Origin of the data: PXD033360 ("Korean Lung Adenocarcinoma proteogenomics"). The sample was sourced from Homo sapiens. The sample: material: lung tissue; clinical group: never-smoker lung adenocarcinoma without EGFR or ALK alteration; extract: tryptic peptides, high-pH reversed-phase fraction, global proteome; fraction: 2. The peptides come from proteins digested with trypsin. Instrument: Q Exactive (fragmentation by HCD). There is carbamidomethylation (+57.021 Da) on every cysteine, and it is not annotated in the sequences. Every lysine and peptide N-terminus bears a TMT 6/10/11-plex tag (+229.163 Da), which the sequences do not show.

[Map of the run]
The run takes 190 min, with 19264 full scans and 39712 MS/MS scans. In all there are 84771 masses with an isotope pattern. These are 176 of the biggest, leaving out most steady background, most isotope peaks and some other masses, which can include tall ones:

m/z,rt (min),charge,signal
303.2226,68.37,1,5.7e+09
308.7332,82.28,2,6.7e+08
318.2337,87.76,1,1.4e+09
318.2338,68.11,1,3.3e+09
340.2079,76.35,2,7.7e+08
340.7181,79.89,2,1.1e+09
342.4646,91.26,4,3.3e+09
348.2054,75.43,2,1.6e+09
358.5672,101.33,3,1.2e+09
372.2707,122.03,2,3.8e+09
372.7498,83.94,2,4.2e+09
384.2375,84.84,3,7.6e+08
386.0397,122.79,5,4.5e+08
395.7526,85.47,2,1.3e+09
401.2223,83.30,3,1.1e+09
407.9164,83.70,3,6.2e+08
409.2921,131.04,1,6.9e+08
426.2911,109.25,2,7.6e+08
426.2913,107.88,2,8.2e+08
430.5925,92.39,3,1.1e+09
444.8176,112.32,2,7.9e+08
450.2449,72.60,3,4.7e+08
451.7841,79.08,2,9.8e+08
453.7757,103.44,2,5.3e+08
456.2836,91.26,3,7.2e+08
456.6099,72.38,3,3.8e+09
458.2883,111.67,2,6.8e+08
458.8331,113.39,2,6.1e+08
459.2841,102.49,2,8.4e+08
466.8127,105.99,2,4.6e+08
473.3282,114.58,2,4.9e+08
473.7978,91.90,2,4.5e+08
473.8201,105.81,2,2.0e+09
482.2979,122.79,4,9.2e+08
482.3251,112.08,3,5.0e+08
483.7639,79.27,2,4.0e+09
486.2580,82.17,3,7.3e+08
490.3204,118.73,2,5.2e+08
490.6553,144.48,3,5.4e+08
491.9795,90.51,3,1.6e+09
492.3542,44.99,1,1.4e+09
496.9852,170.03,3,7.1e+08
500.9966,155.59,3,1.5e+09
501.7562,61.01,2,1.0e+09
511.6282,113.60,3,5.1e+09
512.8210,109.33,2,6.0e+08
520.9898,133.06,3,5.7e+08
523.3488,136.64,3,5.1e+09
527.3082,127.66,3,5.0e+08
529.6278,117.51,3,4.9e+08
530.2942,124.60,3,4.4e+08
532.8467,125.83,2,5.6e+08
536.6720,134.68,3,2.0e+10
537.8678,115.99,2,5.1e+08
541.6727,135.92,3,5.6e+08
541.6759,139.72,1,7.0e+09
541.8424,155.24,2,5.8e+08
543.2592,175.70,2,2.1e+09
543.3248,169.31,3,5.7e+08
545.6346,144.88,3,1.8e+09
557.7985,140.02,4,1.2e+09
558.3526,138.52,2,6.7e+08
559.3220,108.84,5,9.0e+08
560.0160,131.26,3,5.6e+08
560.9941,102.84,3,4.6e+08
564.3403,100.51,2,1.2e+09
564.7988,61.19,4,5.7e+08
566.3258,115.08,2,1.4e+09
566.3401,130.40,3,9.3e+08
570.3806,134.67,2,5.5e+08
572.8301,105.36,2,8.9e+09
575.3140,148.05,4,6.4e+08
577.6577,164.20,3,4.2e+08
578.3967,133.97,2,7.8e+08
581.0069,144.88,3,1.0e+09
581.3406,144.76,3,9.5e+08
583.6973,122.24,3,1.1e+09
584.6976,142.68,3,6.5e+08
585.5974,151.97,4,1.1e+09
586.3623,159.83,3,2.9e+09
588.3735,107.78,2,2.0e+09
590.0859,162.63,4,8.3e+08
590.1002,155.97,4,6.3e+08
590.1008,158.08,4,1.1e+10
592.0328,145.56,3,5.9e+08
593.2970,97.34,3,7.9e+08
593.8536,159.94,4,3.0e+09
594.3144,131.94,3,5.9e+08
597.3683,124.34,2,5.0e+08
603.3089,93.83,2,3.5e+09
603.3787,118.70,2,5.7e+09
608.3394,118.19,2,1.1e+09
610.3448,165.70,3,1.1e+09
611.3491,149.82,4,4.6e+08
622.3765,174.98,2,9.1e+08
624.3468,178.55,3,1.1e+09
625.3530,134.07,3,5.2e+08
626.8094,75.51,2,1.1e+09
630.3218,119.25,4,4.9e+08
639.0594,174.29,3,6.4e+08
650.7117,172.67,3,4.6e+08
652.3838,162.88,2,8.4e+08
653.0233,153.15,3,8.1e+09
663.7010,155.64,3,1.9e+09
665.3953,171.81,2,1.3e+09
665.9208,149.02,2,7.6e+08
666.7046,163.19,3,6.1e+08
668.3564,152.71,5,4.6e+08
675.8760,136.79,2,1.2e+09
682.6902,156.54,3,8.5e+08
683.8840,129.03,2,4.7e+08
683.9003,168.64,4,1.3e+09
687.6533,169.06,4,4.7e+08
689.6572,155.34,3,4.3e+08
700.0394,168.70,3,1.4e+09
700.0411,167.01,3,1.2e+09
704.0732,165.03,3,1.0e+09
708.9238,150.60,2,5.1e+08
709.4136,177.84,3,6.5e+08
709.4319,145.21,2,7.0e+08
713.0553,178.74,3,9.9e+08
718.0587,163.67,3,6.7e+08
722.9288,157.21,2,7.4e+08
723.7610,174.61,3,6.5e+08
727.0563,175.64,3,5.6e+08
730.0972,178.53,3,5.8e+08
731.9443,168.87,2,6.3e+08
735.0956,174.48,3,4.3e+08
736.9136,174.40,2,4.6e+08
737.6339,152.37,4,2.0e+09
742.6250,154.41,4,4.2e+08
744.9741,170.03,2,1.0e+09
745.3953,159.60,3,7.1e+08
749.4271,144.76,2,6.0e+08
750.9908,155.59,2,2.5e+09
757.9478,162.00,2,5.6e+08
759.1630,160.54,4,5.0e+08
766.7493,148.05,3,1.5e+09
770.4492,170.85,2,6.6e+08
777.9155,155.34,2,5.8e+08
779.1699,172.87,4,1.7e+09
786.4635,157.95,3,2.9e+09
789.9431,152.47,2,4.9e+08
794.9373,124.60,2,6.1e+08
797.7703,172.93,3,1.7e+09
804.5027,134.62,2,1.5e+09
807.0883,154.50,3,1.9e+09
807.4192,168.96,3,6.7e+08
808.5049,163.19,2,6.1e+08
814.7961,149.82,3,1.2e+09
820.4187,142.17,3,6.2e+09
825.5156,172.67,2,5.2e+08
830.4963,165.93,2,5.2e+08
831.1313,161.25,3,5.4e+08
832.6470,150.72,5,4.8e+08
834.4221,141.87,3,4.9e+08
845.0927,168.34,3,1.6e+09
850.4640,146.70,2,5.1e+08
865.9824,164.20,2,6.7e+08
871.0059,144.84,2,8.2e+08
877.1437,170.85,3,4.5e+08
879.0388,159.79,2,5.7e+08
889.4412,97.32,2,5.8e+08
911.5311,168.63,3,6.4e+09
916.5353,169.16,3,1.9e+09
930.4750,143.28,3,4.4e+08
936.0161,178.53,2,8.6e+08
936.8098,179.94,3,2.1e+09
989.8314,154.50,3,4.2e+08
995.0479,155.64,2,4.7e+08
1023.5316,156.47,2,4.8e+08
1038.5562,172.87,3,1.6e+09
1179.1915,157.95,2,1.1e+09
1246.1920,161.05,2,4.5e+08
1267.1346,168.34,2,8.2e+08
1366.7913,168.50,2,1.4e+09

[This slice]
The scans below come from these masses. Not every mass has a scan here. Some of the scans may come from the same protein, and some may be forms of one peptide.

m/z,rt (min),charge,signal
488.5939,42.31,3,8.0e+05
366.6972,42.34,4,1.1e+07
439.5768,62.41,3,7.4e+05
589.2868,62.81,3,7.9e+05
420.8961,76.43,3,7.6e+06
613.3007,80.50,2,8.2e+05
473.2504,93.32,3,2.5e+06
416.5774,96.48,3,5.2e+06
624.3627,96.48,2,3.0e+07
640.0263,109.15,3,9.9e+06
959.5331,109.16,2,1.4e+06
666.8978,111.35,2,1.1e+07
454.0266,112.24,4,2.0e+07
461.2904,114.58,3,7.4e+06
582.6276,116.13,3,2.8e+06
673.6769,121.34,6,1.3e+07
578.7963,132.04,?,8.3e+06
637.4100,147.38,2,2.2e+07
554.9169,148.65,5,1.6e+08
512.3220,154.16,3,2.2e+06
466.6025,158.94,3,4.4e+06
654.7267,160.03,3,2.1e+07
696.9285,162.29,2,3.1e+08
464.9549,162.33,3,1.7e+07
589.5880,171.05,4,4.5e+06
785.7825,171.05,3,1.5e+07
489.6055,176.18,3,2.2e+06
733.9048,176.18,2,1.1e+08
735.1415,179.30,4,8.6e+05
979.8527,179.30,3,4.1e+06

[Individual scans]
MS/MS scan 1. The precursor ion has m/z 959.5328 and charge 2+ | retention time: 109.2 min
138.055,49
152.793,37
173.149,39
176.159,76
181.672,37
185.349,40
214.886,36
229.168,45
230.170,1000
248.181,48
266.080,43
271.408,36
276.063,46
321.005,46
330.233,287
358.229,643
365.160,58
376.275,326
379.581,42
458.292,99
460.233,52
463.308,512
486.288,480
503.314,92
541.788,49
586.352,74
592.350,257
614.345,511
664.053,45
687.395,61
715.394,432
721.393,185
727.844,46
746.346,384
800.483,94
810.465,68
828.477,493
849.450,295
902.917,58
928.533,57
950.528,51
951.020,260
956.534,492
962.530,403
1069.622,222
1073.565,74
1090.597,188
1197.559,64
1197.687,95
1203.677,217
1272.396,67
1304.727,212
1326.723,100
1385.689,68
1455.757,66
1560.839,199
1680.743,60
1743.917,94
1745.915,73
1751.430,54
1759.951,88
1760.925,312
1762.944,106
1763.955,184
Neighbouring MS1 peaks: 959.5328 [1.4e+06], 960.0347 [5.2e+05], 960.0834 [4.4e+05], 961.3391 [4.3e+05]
Possible sequences:
- QQQTLQLQEESK - 0.99
Fragment annotation:
  230.170 tag ion
  330.233 a1
  358.229 b1
  376.275 y1
  458.292 a2
  463.308 y2
  486.288 b2
  586.352 a3
  592.350 y3
  614.345 b3
  687.395 a4
  715.394 b4
  721.393 y4
  800.483 a5
  810.465 b5-H2O
  828.477 b5
  849.450 y5
  950.528 prec-H2O++
  951.020 prec-NH3++
  956.534 b6
  962.530 y6
  1069.622 b7
  1073.565 y7-NH3
  1090.597 y7
  1197.687 b8
  1203.677 y8
  1304.727 y9
  1326.723 b9
  1455.757 b10
  1560.839 y11

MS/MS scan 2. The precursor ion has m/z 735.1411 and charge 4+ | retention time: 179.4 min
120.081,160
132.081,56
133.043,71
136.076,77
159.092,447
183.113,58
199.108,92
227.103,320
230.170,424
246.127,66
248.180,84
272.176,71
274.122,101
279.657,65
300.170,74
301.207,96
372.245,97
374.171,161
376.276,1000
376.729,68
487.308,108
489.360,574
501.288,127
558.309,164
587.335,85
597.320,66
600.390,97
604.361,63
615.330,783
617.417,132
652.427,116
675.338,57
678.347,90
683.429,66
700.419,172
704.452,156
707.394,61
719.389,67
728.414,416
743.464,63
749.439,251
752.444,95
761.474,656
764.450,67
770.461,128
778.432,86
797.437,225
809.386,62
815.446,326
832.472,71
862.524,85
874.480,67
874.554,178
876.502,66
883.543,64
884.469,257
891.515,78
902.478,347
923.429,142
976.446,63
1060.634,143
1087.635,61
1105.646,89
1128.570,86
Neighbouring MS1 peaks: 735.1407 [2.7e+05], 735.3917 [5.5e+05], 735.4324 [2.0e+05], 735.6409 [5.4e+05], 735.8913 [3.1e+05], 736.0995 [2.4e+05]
Possible sequences:
- AAEGGLSSPEFSELCIWLGSQIK - 0.99
Fragment annotation:
  120.081 immonium F
  133.043 immonium C(cam)
  159.092 immonium W
  199.108 PE-CO internal
  227.103 PE internal
  230.170 tag ion
  246.127 LC-CO internal
  272.176 IW-CO internal
  274.122 LC internal
  300.170 IW internal
  301.207 b1
  372.245 b2
  374.171 PEF internal
  376.276 y1
  489.360 y2
  501.288 b3
  558.309 b4
  587.335 a5
  597.320 b5-H2O
  600.390 y3-NH3
  615.330 b5
  617.417 y3
  700.419 a6
  704.452 y4
  728.414 b6
  743.464 y5-H2O
  761.474 y5
  797.437 b7-H2O
  815.446 b7
  874.480 a8
  874.554 y6
  884.469 b8-H2O
  902.478 b8
  1060.634 y7
  1128.570 b10

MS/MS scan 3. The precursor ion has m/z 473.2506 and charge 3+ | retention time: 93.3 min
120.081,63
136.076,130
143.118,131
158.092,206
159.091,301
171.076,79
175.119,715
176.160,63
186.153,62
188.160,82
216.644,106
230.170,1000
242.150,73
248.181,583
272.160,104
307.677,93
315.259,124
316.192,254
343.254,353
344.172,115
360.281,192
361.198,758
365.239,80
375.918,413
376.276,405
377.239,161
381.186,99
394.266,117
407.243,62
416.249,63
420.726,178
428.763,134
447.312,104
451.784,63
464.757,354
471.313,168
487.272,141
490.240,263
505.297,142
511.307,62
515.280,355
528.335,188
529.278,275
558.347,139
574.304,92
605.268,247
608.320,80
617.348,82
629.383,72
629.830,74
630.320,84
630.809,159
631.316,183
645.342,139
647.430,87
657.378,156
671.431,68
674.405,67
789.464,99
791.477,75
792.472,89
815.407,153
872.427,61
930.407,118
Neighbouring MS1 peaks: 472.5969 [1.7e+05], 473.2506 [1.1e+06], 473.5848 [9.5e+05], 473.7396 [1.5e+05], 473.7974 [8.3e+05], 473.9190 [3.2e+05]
Possible sequences:
- LQGERDEWR - 0.99
Fragment annotation:
  158.092 y1-NH3
  159.091 immonium W
  175.119 y1
  230.170 tag ion
  315.259 a1
  343.254 b1
  344.172 y2-NH3
  361.198 y2
  381.186 y5++
  407.243 b5++
  464.757 b6++
  471.313 b2
  490.240 y3
  511.307 b3-NH3
  528.335 b3
  529.278 b7++
  605.268 y4
  629.383 a4
  657.378 b4
  930.407 y7-NH3

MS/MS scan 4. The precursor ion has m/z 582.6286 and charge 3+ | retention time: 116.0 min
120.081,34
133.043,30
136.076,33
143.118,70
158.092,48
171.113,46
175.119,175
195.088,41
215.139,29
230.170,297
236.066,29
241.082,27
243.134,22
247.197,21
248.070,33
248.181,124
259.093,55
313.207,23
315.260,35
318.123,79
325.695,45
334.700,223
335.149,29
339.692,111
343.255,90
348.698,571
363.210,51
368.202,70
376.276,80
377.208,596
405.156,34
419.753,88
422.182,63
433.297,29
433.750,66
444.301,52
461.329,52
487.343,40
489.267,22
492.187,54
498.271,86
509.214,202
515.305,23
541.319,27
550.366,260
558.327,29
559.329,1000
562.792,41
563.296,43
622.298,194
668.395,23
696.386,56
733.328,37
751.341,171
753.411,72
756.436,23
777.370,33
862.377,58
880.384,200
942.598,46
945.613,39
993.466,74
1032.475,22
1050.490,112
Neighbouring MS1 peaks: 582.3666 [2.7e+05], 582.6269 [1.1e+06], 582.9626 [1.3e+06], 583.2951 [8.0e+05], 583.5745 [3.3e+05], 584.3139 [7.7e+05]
Possible sequences:
- LTDHGLEEISSCR - 0.99
Fragment annotation:
  133.043 immonium C(cam)
  143.118 GL-CO internal
  158.092 y1-NH3
  171.113 GL internal
  175.119 y1
  195.088 HG internal
  215.139 LE-CO internal
  230.170 tag ion
  241.082 EE-H2O internal
  243.134 LE internal
  248.070 SC internal
  259.093 EE internal
  315.260 a1
  318.123 y2-NH3
  335.149 y2
  339.692 b4-H2O++
  343.255 b1
  348.698 b4++
  368.202 b5-H2O++
  377.208 b5++
  405.156 y3-NH3
  422.182 y3
  433.750 b6++
  444.301 b2
  489.267 b7-H2O++
  492.187 y4-NH3
  498.271 b7++
  509.214 y4
  541.319 b3-H2O
  559.329 b3
  562.792 b8++
  563.296 b8++ M+1
  622.298 y5
  668.395 a4
  696.386 b4
  733.328 y6-H2O
  751.341 y6
  753.411 b5
  777.370 b12-H2O++
  862.377 y7-H2O
  880.384 y7
  993.466 y8
  1032.475 y9-H2O
  1050.490 y9

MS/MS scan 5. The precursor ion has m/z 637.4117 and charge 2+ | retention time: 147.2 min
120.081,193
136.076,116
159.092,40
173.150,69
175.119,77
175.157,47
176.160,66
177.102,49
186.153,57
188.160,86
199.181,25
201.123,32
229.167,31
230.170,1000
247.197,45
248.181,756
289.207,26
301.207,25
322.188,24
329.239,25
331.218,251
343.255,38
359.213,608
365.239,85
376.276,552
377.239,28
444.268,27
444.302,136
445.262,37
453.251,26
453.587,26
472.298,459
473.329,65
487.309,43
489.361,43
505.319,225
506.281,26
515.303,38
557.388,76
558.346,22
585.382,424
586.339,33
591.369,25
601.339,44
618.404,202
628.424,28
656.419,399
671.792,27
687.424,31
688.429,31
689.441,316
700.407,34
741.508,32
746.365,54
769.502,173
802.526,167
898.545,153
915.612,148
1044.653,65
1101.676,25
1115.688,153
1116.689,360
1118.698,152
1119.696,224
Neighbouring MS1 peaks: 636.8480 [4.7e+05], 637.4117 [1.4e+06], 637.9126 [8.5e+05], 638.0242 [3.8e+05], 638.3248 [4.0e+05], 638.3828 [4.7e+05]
Possible sequences:
- ELLALEK - 0.95
Fragment annotation:
  230.170 tag ion
  331.218 a1
  359.213 b1
  376.276 y1
  444.302 a2
  472.298 b2
  487.309 y2-H2O
  505.319 y2
  557.388 a3
  585.382 b3
  618.404 y3
  628.424 a4
  656.419 b4
  689.441 y4
  741.508 a5
  769.502 b5
  802.526 y5
  898.545 b6
  915.612 y6

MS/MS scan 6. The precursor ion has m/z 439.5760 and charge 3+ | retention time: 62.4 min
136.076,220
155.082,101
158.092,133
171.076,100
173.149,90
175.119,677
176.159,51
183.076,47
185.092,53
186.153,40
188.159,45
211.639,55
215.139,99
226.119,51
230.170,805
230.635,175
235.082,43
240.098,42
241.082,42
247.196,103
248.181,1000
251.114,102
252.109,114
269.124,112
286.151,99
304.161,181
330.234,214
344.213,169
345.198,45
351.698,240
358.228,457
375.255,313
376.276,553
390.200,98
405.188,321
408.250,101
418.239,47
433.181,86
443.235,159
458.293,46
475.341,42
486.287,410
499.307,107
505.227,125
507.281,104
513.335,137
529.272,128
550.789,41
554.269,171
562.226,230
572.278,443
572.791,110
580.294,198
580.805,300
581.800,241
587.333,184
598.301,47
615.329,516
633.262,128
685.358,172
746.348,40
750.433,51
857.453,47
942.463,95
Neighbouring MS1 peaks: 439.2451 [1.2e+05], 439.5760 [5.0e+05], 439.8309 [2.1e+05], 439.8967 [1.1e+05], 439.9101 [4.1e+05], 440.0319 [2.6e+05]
Possible sequences:
- QQEIERER - 0.90
Fragment annotation:
  158.092 y1-NH3
  175.119 y1
  230.170 tag ion
  230.635 y3++
  286.151 y2-H2O
  304.161 y2
  330.234 a1
  351.698 y5++
  358.228 b1
  443.235 y3-NH3
  458.293 a2
  486.287 b2
  507.281 b6++
  572.278 y4-NH3
  587.333 a3
  598.301 b3-NH3
  615.329 b3
  685.358 y5-NH3
  857.453 b5
  942.463 y7-NH3

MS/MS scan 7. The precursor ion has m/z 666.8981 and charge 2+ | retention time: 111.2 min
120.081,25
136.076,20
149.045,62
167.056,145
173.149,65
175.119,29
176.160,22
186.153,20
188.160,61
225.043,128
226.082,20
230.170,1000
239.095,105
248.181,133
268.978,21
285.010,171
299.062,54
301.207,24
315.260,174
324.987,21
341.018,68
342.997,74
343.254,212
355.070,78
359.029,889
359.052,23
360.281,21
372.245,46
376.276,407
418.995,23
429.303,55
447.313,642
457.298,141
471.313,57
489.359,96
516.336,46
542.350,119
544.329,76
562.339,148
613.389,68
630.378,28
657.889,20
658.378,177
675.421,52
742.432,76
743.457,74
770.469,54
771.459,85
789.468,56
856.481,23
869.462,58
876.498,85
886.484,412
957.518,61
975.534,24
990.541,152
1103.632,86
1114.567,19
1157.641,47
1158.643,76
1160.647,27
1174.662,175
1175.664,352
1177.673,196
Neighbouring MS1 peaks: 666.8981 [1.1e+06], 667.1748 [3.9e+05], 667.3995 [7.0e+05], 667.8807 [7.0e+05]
Possible sequences:
- LNSNLDAK - 0.99
Fragment annotation:
  230.170 tag ion
  315.260 a1
  343.254 b1
  376.276 y1
  429.303 a2
  447.313 y2
  457.298 b2
  516.336 a3
  544.329 b3
  562.339 y3
  630.378 a4
  657.889 prec-H2O++
  658.378 b4
  675.421 y4
  743.457 a5
  771.459 b5
  789.468 y5
  869.462 b6-NH3
  876.498 y6
  886.484 b6
  957.518 b7
  990.541 y7

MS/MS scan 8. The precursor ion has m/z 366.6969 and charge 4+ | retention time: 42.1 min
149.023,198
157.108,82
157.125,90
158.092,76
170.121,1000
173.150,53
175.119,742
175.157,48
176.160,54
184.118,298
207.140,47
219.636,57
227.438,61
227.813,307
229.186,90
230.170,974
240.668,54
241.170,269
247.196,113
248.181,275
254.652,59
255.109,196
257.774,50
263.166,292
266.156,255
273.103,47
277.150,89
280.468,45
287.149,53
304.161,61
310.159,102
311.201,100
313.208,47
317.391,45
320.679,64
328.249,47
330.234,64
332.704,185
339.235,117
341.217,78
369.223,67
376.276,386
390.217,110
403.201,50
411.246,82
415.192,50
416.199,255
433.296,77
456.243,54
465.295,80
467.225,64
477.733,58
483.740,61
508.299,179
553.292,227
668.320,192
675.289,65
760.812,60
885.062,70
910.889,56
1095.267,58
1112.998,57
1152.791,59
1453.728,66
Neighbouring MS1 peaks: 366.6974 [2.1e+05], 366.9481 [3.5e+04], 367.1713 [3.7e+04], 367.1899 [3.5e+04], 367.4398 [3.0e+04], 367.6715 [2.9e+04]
Possible sequences:
- HADDDRPPRR - 0.99
Fragment annotation:
  157.108 y1-H2O
  158.092 y1-NH3
  175.119 y1
  184.118 b1++
  219.636 b2++
  227.813 y5+++
  230.170 tag ion
  254.652 y4-NH3++
  263.166 y4++
  266.156 y6+++
  277.150 b3++
  313.208 y2-H2O
  332.704 y5-NH3++
  339.235 a1
  341.217 y5++
  390.217 y6-NH3++
  411.246 y3-NH3
  456.243 y7++
  508.299 y4-NH3
  553.292 b3
  668.320 b4

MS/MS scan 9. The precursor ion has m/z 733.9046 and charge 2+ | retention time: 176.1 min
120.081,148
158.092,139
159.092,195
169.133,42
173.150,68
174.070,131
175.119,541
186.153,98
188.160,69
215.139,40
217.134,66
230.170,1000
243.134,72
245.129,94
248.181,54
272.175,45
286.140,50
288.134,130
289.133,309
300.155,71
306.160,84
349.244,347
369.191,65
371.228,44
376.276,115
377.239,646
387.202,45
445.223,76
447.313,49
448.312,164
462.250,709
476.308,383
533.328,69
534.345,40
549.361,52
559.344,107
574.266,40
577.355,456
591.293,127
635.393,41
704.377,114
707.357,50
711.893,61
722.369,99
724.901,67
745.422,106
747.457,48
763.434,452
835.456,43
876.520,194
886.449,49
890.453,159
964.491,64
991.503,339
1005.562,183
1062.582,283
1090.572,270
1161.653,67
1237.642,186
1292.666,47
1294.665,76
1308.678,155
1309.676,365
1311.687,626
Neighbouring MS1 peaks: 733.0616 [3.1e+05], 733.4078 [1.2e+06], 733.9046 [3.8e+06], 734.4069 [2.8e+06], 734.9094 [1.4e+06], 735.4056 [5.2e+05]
Possible sequences:
- FVTWIEGVMR - 0.99
Fragment annotation:
  120.081 immonium F
  158.092 y1-NH3
  159.092 immonium W
  175.119 y1
  215.139 IE-CO internal
  230.170 tag ion
  243.134 IE internal
  286.140 EGV internal
  288.134 TW internal
  289.133 y2-NH3
  300.155 IEG internal
  306.160 y2
  349.244 a1
  369.191 VTW-H2O internal
  377.239 b1
  387.202 VTW internal
  445.223 y4-NH3
  448.312 a2
  462.250 y4
  476.308 b2
  549.361 a3
  559.344 b3-H2O
  574.266 y5-NH3
  577.355 b3
  591.293 y5
  704.377 y6
  724.901 prec-H2O++
  745.422 b4-H2O
  763.434 b4
  876.520 b5
  890.453 y7
  991.503 y8
  1005.562 b6
  1062.582 b7
  1090.572 y9
  1161.653 b8

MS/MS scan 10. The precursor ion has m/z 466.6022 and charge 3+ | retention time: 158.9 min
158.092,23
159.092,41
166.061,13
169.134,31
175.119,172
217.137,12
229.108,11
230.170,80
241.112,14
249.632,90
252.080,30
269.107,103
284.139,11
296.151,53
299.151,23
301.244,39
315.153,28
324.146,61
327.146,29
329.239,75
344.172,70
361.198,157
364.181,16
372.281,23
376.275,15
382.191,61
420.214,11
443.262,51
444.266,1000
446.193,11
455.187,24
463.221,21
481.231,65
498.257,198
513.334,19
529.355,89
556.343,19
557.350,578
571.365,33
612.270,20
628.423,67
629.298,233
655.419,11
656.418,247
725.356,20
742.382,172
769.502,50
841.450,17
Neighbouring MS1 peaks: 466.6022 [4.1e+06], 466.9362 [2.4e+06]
Possible sequences:
- VDLVLMHWR - 0.99
Fragment annotation:
  158.092 y1-NH3
  159.092 immonium W
  175.119 y1
  230.170 tag ion
  241.112 MH-CO internal
  249.632 y3++
  269.107 MH internal
  296.151 HW-CO internal
  301.244 a1
  315.153 y4++
  324.146 HW internal
  329.239 b1
  344.172 y2-NH3
  361.198 y2
  382.191 LMH internal
  444.266 b2
  455.187 MHW internal
  481.231 y3-NH3
  498.257 y3
  529.355 a3
  557.350 b3
  612.270 y4-NH3
  628.423 a4
  629.298 y4
  656.418 b4
  725.356 y5-NH3
  742.382 y5
  769.502 b5
  841.450 y6

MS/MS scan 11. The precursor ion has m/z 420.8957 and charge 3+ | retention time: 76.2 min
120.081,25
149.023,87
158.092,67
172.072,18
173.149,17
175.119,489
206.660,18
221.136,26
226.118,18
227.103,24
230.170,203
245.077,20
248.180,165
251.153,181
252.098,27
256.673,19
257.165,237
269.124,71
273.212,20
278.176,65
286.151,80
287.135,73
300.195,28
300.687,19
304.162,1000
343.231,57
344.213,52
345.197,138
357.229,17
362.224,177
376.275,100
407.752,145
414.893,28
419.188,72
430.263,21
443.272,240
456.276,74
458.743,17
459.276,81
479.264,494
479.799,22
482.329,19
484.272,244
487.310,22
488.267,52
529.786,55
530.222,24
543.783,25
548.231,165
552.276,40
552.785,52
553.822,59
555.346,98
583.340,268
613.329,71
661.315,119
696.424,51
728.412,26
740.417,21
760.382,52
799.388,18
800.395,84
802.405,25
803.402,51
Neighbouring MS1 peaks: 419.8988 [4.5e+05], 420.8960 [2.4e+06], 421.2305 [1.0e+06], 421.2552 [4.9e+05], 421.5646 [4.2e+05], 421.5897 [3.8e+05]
Possible sequences:
- DRVLEDER - 0.99
Fragment annotation:
  158.092 y1-NH3
  175.119 y1
  230.170 tag ion
  245.077 ED internal
  251.153 b2++
  286.151 y2-H2O
  287.135 y2-NH3
  300.687 b3++
  304.162 y2
  345.197 b1
  357.229 b4++
  414.893 prec-H2O+++
  419.188 y3
  458.743 y7++
  479.264 b6++
  484.272 b2-NH3
  530.222 y4-H2O
  543.783 b7++
  548.231 y4
  583.340 b3-NH3
  661.315 y5
  696.424 b4-NH3
  760.382 y6

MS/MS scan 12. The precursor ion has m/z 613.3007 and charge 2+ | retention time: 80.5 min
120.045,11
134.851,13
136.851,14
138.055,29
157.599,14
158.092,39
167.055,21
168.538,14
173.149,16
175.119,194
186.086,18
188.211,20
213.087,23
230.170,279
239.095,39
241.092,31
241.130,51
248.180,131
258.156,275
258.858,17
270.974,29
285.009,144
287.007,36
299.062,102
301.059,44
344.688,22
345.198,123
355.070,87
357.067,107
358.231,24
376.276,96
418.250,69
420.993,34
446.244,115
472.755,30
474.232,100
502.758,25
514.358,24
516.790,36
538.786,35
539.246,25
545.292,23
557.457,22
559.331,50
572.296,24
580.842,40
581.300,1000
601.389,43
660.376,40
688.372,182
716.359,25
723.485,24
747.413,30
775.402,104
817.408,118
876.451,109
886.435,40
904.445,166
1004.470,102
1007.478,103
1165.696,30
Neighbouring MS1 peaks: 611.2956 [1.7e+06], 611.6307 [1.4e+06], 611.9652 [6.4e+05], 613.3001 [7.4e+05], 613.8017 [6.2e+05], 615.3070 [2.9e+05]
Possible sequences:
- DTLESEM[Oxidation]R - 0.99
Fragment annotation:
  158.092 y1-NH3
  175.119 y1
  230.170 tag ion
  258.156 y2-CH4SO
  345.198 b1
  418.250 a2
  446.244 b2
  474.232 y4-CH4SO
  559.331 b3
  581.300 prec-CH4SO++
  660.376 a4
  688.372 b4
  716.359 y6-CH4SO
  747.413 a5
  775.402 b5
  817.408 y7-CH4SO
  876.451 a6
  886.435 b6-H2O
  904.445 b6

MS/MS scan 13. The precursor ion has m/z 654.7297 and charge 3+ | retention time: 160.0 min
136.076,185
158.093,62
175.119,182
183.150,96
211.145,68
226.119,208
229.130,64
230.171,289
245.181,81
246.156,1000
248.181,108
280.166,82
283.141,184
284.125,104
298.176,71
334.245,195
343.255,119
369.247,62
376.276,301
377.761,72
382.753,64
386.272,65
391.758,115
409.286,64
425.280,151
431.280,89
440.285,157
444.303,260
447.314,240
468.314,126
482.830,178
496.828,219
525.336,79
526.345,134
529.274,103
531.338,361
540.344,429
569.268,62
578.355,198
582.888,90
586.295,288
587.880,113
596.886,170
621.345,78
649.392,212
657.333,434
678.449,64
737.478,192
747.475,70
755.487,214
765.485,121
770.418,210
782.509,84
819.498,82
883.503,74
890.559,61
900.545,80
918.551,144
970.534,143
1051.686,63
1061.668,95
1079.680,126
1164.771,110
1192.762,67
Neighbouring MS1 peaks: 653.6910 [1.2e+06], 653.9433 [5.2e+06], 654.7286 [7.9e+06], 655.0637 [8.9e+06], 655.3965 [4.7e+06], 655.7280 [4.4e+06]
Possible sequences:
- RVPLSPLSLLAGPADAR - 0.99
Fragment annotation:
  158.093 y1-NH3
  175.119 y1
  183.150 PL-CO internal
  211.145 PL internal
  226.119 AGP internal
  229.130 y2-NH3
  230.171 tag ion
  246.156 y2
  280.166 PLS-H2O internal
  284.125 PAD internal
  298.176 PLS internal
  382.753 b5-H2O++
  386.272 b1
  391.758 b5++
  431.280 b6-H2O++
  440.285 b6++
  468.314 b2-NH3
  496.828 b7++
  529.274 y5
  531.338 b8-H2O++
  540.344 b8++
  569.268 y6-NH3
  586.295 y6
  587.880 b9-H2O++
  596.886 b9++
  657.333 y7
  678.449 b4-NH3
  765.485 b5-NH3
  770.418 y8
  782.509 b5
  883.503 y9
  970.534 y10
  1051.686 a8
  1061.668 b8-H2O
  1079.680 b8
  1164.771 a9
  1192.762 b9

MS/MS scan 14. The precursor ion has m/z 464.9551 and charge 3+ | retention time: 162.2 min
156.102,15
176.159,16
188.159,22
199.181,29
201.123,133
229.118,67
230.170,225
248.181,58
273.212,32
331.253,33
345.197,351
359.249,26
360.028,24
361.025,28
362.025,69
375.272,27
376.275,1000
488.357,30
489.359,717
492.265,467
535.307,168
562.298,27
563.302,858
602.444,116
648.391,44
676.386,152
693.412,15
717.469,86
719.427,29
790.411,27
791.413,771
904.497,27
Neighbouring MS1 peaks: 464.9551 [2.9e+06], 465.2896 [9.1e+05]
Possible sequences:
- DFAIDIIK - 0.99
Fragment annotation:
  201.123 ID-CO internal
  229.118 ID internal
  230.170 tag ion
  345.197 b1
  359.249 y1-NH3
  376.275 y1
  489.359 y2
  492.265 b2
  535.307 a3
  563.302 b3
  602.444 y3
  648.391 a4
  676.386 b4
  717.469 y4
  791.413 b5
  904.497 b6

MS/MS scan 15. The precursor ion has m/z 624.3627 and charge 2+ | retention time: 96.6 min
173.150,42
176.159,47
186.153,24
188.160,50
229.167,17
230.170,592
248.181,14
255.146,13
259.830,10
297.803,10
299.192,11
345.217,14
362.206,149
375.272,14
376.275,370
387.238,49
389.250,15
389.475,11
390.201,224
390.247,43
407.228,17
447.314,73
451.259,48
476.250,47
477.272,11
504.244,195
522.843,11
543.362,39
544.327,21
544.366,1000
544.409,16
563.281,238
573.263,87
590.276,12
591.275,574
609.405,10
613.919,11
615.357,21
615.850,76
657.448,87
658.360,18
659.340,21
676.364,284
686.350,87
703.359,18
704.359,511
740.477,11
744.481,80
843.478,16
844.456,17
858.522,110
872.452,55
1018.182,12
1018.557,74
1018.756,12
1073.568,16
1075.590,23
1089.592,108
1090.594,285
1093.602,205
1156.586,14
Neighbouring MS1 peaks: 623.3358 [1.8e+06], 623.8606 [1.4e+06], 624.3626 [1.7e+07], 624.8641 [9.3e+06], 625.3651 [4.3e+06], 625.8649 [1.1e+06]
Possible sequences:
- CNSLPAK - 0.99
Fragment annotation:
  230.170 tag ion
  362.206 a1
  376.275 y1
  390.201 b1
  447.314 y2
  476.250 a2
  504.244 b2
  544.366 y3
  563.281 a3
  573.263 b3-H2O
  591.275 b3
  615.357 prec-H2O++
  615.850 prec-NH3++
  657.448 y4
  676.364 a4
  686.350 b4-H2O
  704.359 b4
  744.481 y5
  844.456 a6
  858.522 y6
  872.452 b6

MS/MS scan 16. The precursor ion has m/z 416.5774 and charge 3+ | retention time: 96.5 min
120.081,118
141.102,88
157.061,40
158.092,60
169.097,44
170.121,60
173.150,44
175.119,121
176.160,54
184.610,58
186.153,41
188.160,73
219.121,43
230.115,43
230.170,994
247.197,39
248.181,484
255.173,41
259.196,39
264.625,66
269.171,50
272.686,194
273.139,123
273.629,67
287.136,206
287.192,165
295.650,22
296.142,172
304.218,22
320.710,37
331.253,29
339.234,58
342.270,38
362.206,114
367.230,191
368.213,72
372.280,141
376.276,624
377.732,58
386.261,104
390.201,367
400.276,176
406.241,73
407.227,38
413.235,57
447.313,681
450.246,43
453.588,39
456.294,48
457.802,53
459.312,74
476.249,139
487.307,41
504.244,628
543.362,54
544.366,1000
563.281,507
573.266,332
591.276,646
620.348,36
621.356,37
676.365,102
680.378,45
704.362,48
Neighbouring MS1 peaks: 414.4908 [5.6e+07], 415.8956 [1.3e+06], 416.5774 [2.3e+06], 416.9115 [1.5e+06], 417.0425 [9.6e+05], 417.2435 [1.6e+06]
Same neutral mass as scan 15, at another charge and at about the same time. Shared peaks include that scan's b1, b2, b3, b4, y1, y2 and y3.
Possible sequences:
- CNSLPAK - 0.99
Fragment annotation:
  141.102 PA-CO internal
  169.097 PA internal
  230.170 tag ion
  272.686 y3++
  362.206 a1
  376.276 y1
  390.201 b1
  447.313 y2
  476.249 a2
  504.244 b2
  544.366 y3
  563.281 a3
  573.266 b3-H2O
  591.276 b3
  676.365 a4
  704.362 b4

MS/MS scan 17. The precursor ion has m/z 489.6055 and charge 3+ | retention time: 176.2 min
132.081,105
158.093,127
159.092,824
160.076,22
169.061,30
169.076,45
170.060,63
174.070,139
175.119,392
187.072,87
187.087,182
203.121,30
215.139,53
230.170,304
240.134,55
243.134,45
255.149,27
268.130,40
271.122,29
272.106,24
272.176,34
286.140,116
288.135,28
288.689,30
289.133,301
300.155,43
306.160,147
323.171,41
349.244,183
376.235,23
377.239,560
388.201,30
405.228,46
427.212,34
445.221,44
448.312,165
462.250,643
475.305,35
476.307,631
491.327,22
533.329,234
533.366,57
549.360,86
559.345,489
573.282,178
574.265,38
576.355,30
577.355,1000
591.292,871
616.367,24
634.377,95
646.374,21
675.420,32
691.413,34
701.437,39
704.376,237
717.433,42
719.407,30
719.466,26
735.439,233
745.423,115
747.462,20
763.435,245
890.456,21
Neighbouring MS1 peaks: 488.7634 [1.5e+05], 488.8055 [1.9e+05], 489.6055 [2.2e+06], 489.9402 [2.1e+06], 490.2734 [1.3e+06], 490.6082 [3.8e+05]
The same neutral mass as scan 9, at another charge and at about the same time. Shared peaks include that scan's b3, b4, y1, y2, y4, y5, y6 and y7.
Possible sequences:
- FVTWIEGVMR - 0.99
Fragment annotation:
  158.093 y1-NH3
  159.092 immonium W
  169.061 EG-H2O internal
  175.119 y1
  187.072 EG internal
  215.139 IE-CO internal
  230.170 tag ion
  243.134 IE internal
  268.130 EGV-H2O internal
  286.140 EGV internal
  288.135 TW internal
  289.133 y2-NH3
  300.155 IEG internal
  306.160 y2
  349.244 a1
  377.239 b1
  388.201 y3-NH3
  405.228 y3
  445.221 y4-NH3
  448.312 a2
  462.250 y4
  476.307 b2
  549.360 a3
  559.345 b3-H2O
  573.282 y5-H2O
  574.265 y5-NH3
  577.355 b3
  591.292 y5
  704.376 y6
  735.439 a4
  745.423 b4-H2O
  763.435 b4
  890.456 y7

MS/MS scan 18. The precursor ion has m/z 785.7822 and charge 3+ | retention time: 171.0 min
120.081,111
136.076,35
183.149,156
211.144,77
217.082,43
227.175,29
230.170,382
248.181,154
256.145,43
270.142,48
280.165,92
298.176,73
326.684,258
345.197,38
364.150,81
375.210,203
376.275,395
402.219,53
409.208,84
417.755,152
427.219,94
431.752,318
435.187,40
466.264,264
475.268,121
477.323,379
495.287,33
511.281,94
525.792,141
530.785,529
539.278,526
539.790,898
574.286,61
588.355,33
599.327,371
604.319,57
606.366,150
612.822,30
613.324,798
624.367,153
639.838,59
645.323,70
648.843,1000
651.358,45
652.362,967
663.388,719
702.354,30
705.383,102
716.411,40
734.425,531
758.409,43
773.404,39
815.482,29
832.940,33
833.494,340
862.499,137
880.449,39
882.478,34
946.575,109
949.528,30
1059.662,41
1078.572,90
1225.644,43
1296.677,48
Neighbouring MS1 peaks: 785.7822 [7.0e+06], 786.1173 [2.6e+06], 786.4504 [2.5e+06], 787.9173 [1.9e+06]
Possible sequences:
- DGHLPISEFALLVAGETK - 0.99
Fragment annotation:
  120.081 immonium F
  183.149 LP-CO internal
  211.144 LP internal
  217.082 SE internal
  227.175 LL internal
  230.170 tag ion
  270.142 b3++
  280.165 PIS-H2O internal
  298.176 PIS internal
  326.684 b4++
  345.197 b1
  364.150 SEF internal
  375.210 b5++
  376.275 y1
  402.219 b2
  427.219 PISE internal
  431.752 b6++
  435.187 SEFA internal
  466.264 b7-H2O++
  475.268 b7++
  477.323 y2
  511.281 a3
  530.785 b8-H2O++
  539.278 b3
  539.790 b8++
  574.286 PISEF internal
  588.355 y3-H2O
  604.319 b9-H2O++
  606.366 y3
  613.324 b9++
  624.367 a4
  639.838 b10-H2O++
  645.323 PISEFA internal
  648.843 b10++
  652.362 b4
  663.388 y4
  705.383 b11++
  716.411 y5-H2O
  734.425 y5
  815.482 y6-H2O
  833.494 y6
  862.499 b6
  946.575 y7
  949.528 b7
  1059.662 y8
  1078.572 b8
  1225.644 b9
  1296.677 b10

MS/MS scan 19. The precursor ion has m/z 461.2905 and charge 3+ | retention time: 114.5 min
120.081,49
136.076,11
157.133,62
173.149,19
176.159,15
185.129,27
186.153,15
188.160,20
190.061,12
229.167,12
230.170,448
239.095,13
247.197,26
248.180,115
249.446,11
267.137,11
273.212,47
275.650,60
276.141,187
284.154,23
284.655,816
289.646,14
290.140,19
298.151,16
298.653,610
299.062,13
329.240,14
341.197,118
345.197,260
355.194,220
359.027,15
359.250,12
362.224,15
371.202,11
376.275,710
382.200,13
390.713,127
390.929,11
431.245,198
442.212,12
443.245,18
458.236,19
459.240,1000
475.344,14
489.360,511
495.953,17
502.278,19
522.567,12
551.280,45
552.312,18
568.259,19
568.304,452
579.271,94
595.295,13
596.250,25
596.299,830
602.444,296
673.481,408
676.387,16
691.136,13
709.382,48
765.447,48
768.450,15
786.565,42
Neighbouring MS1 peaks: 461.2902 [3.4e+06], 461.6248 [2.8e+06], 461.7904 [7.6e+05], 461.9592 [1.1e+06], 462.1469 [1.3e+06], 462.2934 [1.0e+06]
Possible sequences:
- DNHLALIK - 0.99
Fragment annotation:
  157.133 LA-CO internal
  185.129 LA internal
  230.170 tag ion
  289.646 b3-H2O++
  290.140 b3-NH3++
  298.653 b3++
  345.197 b1
  355.194 b4++
  359.250 y1-NH3
  376.275 y1
  382.200 b5-NH3++
  390.713 b5++
  431.245 a2
  442.212 b2-NH3
  459.240 b2
  489.360 y2
  568.304 a3
  579.271 b3-NH3
  596.299 b3
  602.444 y3
  673.481 y4
  709.382 b4
  786.565 y5

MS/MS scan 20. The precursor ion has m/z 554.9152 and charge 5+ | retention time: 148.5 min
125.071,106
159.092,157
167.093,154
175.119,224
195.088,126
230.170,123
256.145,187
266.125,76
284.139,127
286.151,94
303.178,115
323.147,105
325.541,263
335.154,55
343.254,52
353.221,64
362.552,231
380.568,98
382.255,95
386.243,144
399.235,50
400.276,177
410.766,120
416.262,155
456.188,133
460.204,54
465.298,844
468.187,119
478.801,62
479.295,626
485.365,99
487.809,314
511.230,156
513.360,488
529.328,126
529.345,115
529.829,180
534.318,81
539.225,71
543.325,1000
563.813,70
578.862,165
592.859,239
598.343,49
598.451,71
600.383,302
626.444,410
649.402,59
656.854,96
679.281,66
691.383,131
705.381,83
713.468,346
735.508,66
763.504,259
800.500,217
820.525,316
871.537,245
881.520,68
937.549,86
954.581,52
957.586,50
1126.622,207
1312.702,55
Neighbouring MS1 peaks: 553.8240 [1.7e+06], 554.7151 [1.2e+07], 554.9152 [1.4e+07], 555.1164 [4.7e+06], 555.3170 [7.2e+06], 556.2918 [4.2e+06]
Possible sequences:
- IGLIHGHQVIPWGDM[Oxidation]ASLALLQR - 0.99
Fragment annotation:
  159.092 immonium W
  167.093 HG-CO internal
  175.119 y1
  195.088 HG internal
  230.170 tag ion
  256.145 PW-CO internal
  266.125 HQ internal
  284.139 PW internal
  286.151 y2-NH3
  303.178 y2
  323.147 GHQ internal
  343.254 b1
  362.552 b8+++
  382.255 b5++
  399.235 y3-NH3
  400.276 b2
  410.766 b6++
  416.262 y3
  456.188 PWGD internal
  460.204 HGHQ internal
  479.295 b7++
  485.365 a3
  513.360 b3
  529.345 y4
  534.318 b8-H2O++
  543.325 b8++
  592.859 b9++
  598.451 a4
  600.383 y5
  626.444 b4
  649.402 b10++
  713.468 y6
  735.508 a5
  763.504 b5
  800.500 y7
  820.525 b6
  871.537 y8
  957.586 b7
  1126.622 y11-CH4SO
  1312.702 y12-CH4SO

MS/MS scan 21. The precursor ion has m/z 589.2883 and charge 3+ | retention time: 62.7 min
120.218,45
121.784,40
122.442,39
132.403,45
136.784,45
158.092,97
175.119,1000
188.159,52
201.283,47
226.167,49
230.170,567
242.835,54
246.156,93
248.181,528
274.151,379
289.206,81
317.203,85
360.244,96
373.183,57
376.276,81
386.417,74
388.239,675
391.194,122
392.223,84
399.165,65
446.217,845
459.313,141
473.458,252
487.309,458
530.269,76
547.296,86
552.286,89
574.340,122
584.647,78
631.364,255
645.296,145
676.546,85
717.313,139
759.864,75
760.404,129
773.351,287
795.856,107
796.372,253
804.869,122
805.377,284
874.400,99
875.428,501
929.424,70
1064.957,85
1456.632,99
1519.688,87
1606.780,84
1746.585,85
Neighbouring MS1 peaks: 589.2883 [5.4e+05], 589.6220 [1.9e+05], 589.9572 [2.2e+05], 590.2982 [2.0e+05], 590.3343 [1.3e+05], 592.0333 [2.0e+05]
Possible sequences:
- SAVSGEDTQDRTDR - 0.99
Fragment annotation:
  158.092 y1-NH3
  175.119 y1
  230.170 tag ion
  274.151 y4++
  289.206 a1
  317.203 b1
  360.244 a2
  373.183 y3-H2O
  388.239 b2
  391.194 y3
  446.217 y7++
  459.313 a3
  487.309 b3
  530.269 y4-NH3
  547.296 y4
  574.340 b4
  631.364 b5
  645.296 y5-NH3
  760.404 b6
  773.351 y6-NH3
  796.372 b13++
  874.400 y7-NH3
  875.428 b7

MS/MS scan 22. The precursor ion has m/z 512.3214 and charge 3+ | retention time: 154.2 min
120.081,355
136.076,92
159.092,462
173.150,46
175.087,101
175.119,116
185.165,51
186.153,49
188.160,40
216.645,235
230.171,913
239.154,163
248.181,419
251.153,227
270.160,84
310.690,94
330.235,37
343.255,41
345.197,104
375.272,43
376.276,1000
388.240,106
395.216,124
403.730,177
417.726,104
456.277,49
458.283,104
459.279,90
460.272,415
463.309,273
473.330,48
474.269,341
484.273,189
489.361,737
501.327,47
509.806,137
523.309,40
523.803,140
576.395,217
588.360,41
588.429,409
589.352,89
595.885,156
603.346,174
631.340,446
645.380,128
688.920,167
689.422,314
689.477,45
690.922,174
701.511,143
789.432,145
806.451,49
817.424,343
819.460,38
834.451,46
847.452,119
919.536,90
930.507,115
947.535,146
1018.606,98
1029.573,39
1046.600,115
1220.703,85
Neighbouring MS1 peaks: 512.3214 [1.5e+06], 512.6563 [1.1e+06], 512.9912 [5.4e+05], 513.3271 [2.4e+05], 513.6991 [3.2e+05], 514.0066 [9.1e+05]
Possible sequences:
- DRFWLVIK - 0.99
Fragment annotation:
  120.081 immonium F
  159.092 immonium W
  230.171 tag ion
  251.153 b2++
  345.197 b1
  376.276 y1
  417.726 b4++
  474.269 b5++
  484.273 b2-NH3
  489.361 y2
  523.803 b6++
  588.429 y3
  595.885 y7++
  631.340 b3-NH3
  701.511 y4
  806.451 a4
  817.424 b4-NH3
  834.451 b4
  919.536 a5
  930.507 b5-NH3
  947.535 b5
  1018.606 a6
  1029.573 b6-NH3
  1046.600 b6

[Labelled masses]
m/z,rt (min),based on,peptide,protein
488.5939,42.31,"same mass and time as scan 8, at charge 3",HADDDRPPRR,EIF3A
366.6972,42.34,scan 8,HADDDRPPRR,EIF3A
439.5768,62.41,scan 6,QQEIERER,IK
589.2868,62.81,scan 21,SAVSGEDTQDRTDR,EIF3A
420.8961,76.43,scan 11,DRVLEDER,EVPL
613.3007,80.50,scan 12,DTLESEM[Oxidation]R,DNAJC13
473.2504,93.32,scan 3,LQGERDEWR,EVPL
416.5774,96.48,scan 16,CNSLPAK,VPS29
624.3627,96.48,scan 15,CNSLPAK,VPS29
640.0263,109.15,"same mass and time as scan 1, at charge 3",QQQTLQLQEESK,EVPL
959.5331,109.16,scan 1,QQQTLQLQEESK,EVPL
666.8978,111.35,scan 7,LNSNLDAK,EVPL
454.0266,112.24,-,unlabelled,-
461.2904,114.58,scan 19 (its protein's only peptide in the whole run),DNHLALIK,IL33 (rests on one peptide)
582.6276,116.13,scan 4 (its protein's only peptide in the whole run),LTDHGLEEISSCR,STAMBP (rests on one peptide)
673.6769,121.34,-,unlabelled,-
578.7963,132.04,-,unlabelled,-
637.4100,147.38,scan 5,ELLALEK,EVPL
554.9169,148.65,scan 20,IGLIHGHQVIPWGDM[Oxidation]ASLALLQR,VPS29
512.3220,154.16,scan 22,DRFWLVIK,MTARC2
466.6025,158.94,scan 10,VDLVLMHWR,DNAJC13
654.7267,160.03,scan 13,RVPLSPLSLLAGPADAR,CRTC2
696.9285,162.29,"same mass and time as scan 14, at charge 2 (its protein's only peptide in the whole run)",DFAIDIIK,PPA1 (rests on one peptide)
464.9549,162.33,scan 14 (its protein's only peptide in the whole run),DFAIDIIK,PPA1 (rests on one peptide)
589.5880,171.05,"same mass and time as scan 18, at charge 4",DGHLPISEFALLVAGETK,EVPL
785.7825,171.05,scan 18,DGHLPISEFALLVAGETK,EVPL
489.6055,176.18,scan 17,FVTWIEGVMR,PLG
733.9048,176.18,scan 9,FVTWIEGVMR,PLG
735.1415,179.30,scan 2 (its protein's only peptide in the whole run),AAEGGLSSPEFSELCIWLGSQIK,FAM98B (rests on one peptide)
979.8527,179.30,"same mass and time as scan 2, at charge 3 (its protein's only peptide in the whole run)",AAEGGLSSPEFSELCIWLGSQIK,FAM98B (rests on one peptide)

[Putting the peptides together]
- Scans 1, 3, 5, 7, 11 and 18: 6 peptides of Envoplakin (EVPL, Q92817). These scans cover residues 352-359, 1059-1065, 1294-1302, 1529-1536, 1607-1618 and 1768-1785 of its 2033 residues.
- Scans 8 and 21: 2 peptides of Eukaryotic translation initiation factor 3 subunit A (EIF3A, Q14152). These scans cover residues 130-143 and 1011-1020 of its 1382 residues.
- Scans 10 and 12: 2 peptides of DnaJ homolog subfamily C member 13 (DNAJC13, O75165). These scans cover residues 719-727 and 786-793 of its 2243 residues.
- Scans 15, 16 and 20: 2 peptides of Vacuolar protein sorting-associated protein 29 (VPS29, Q9UBQ0). These scans cover residues 15-21 and 82-104 of its 182 residues.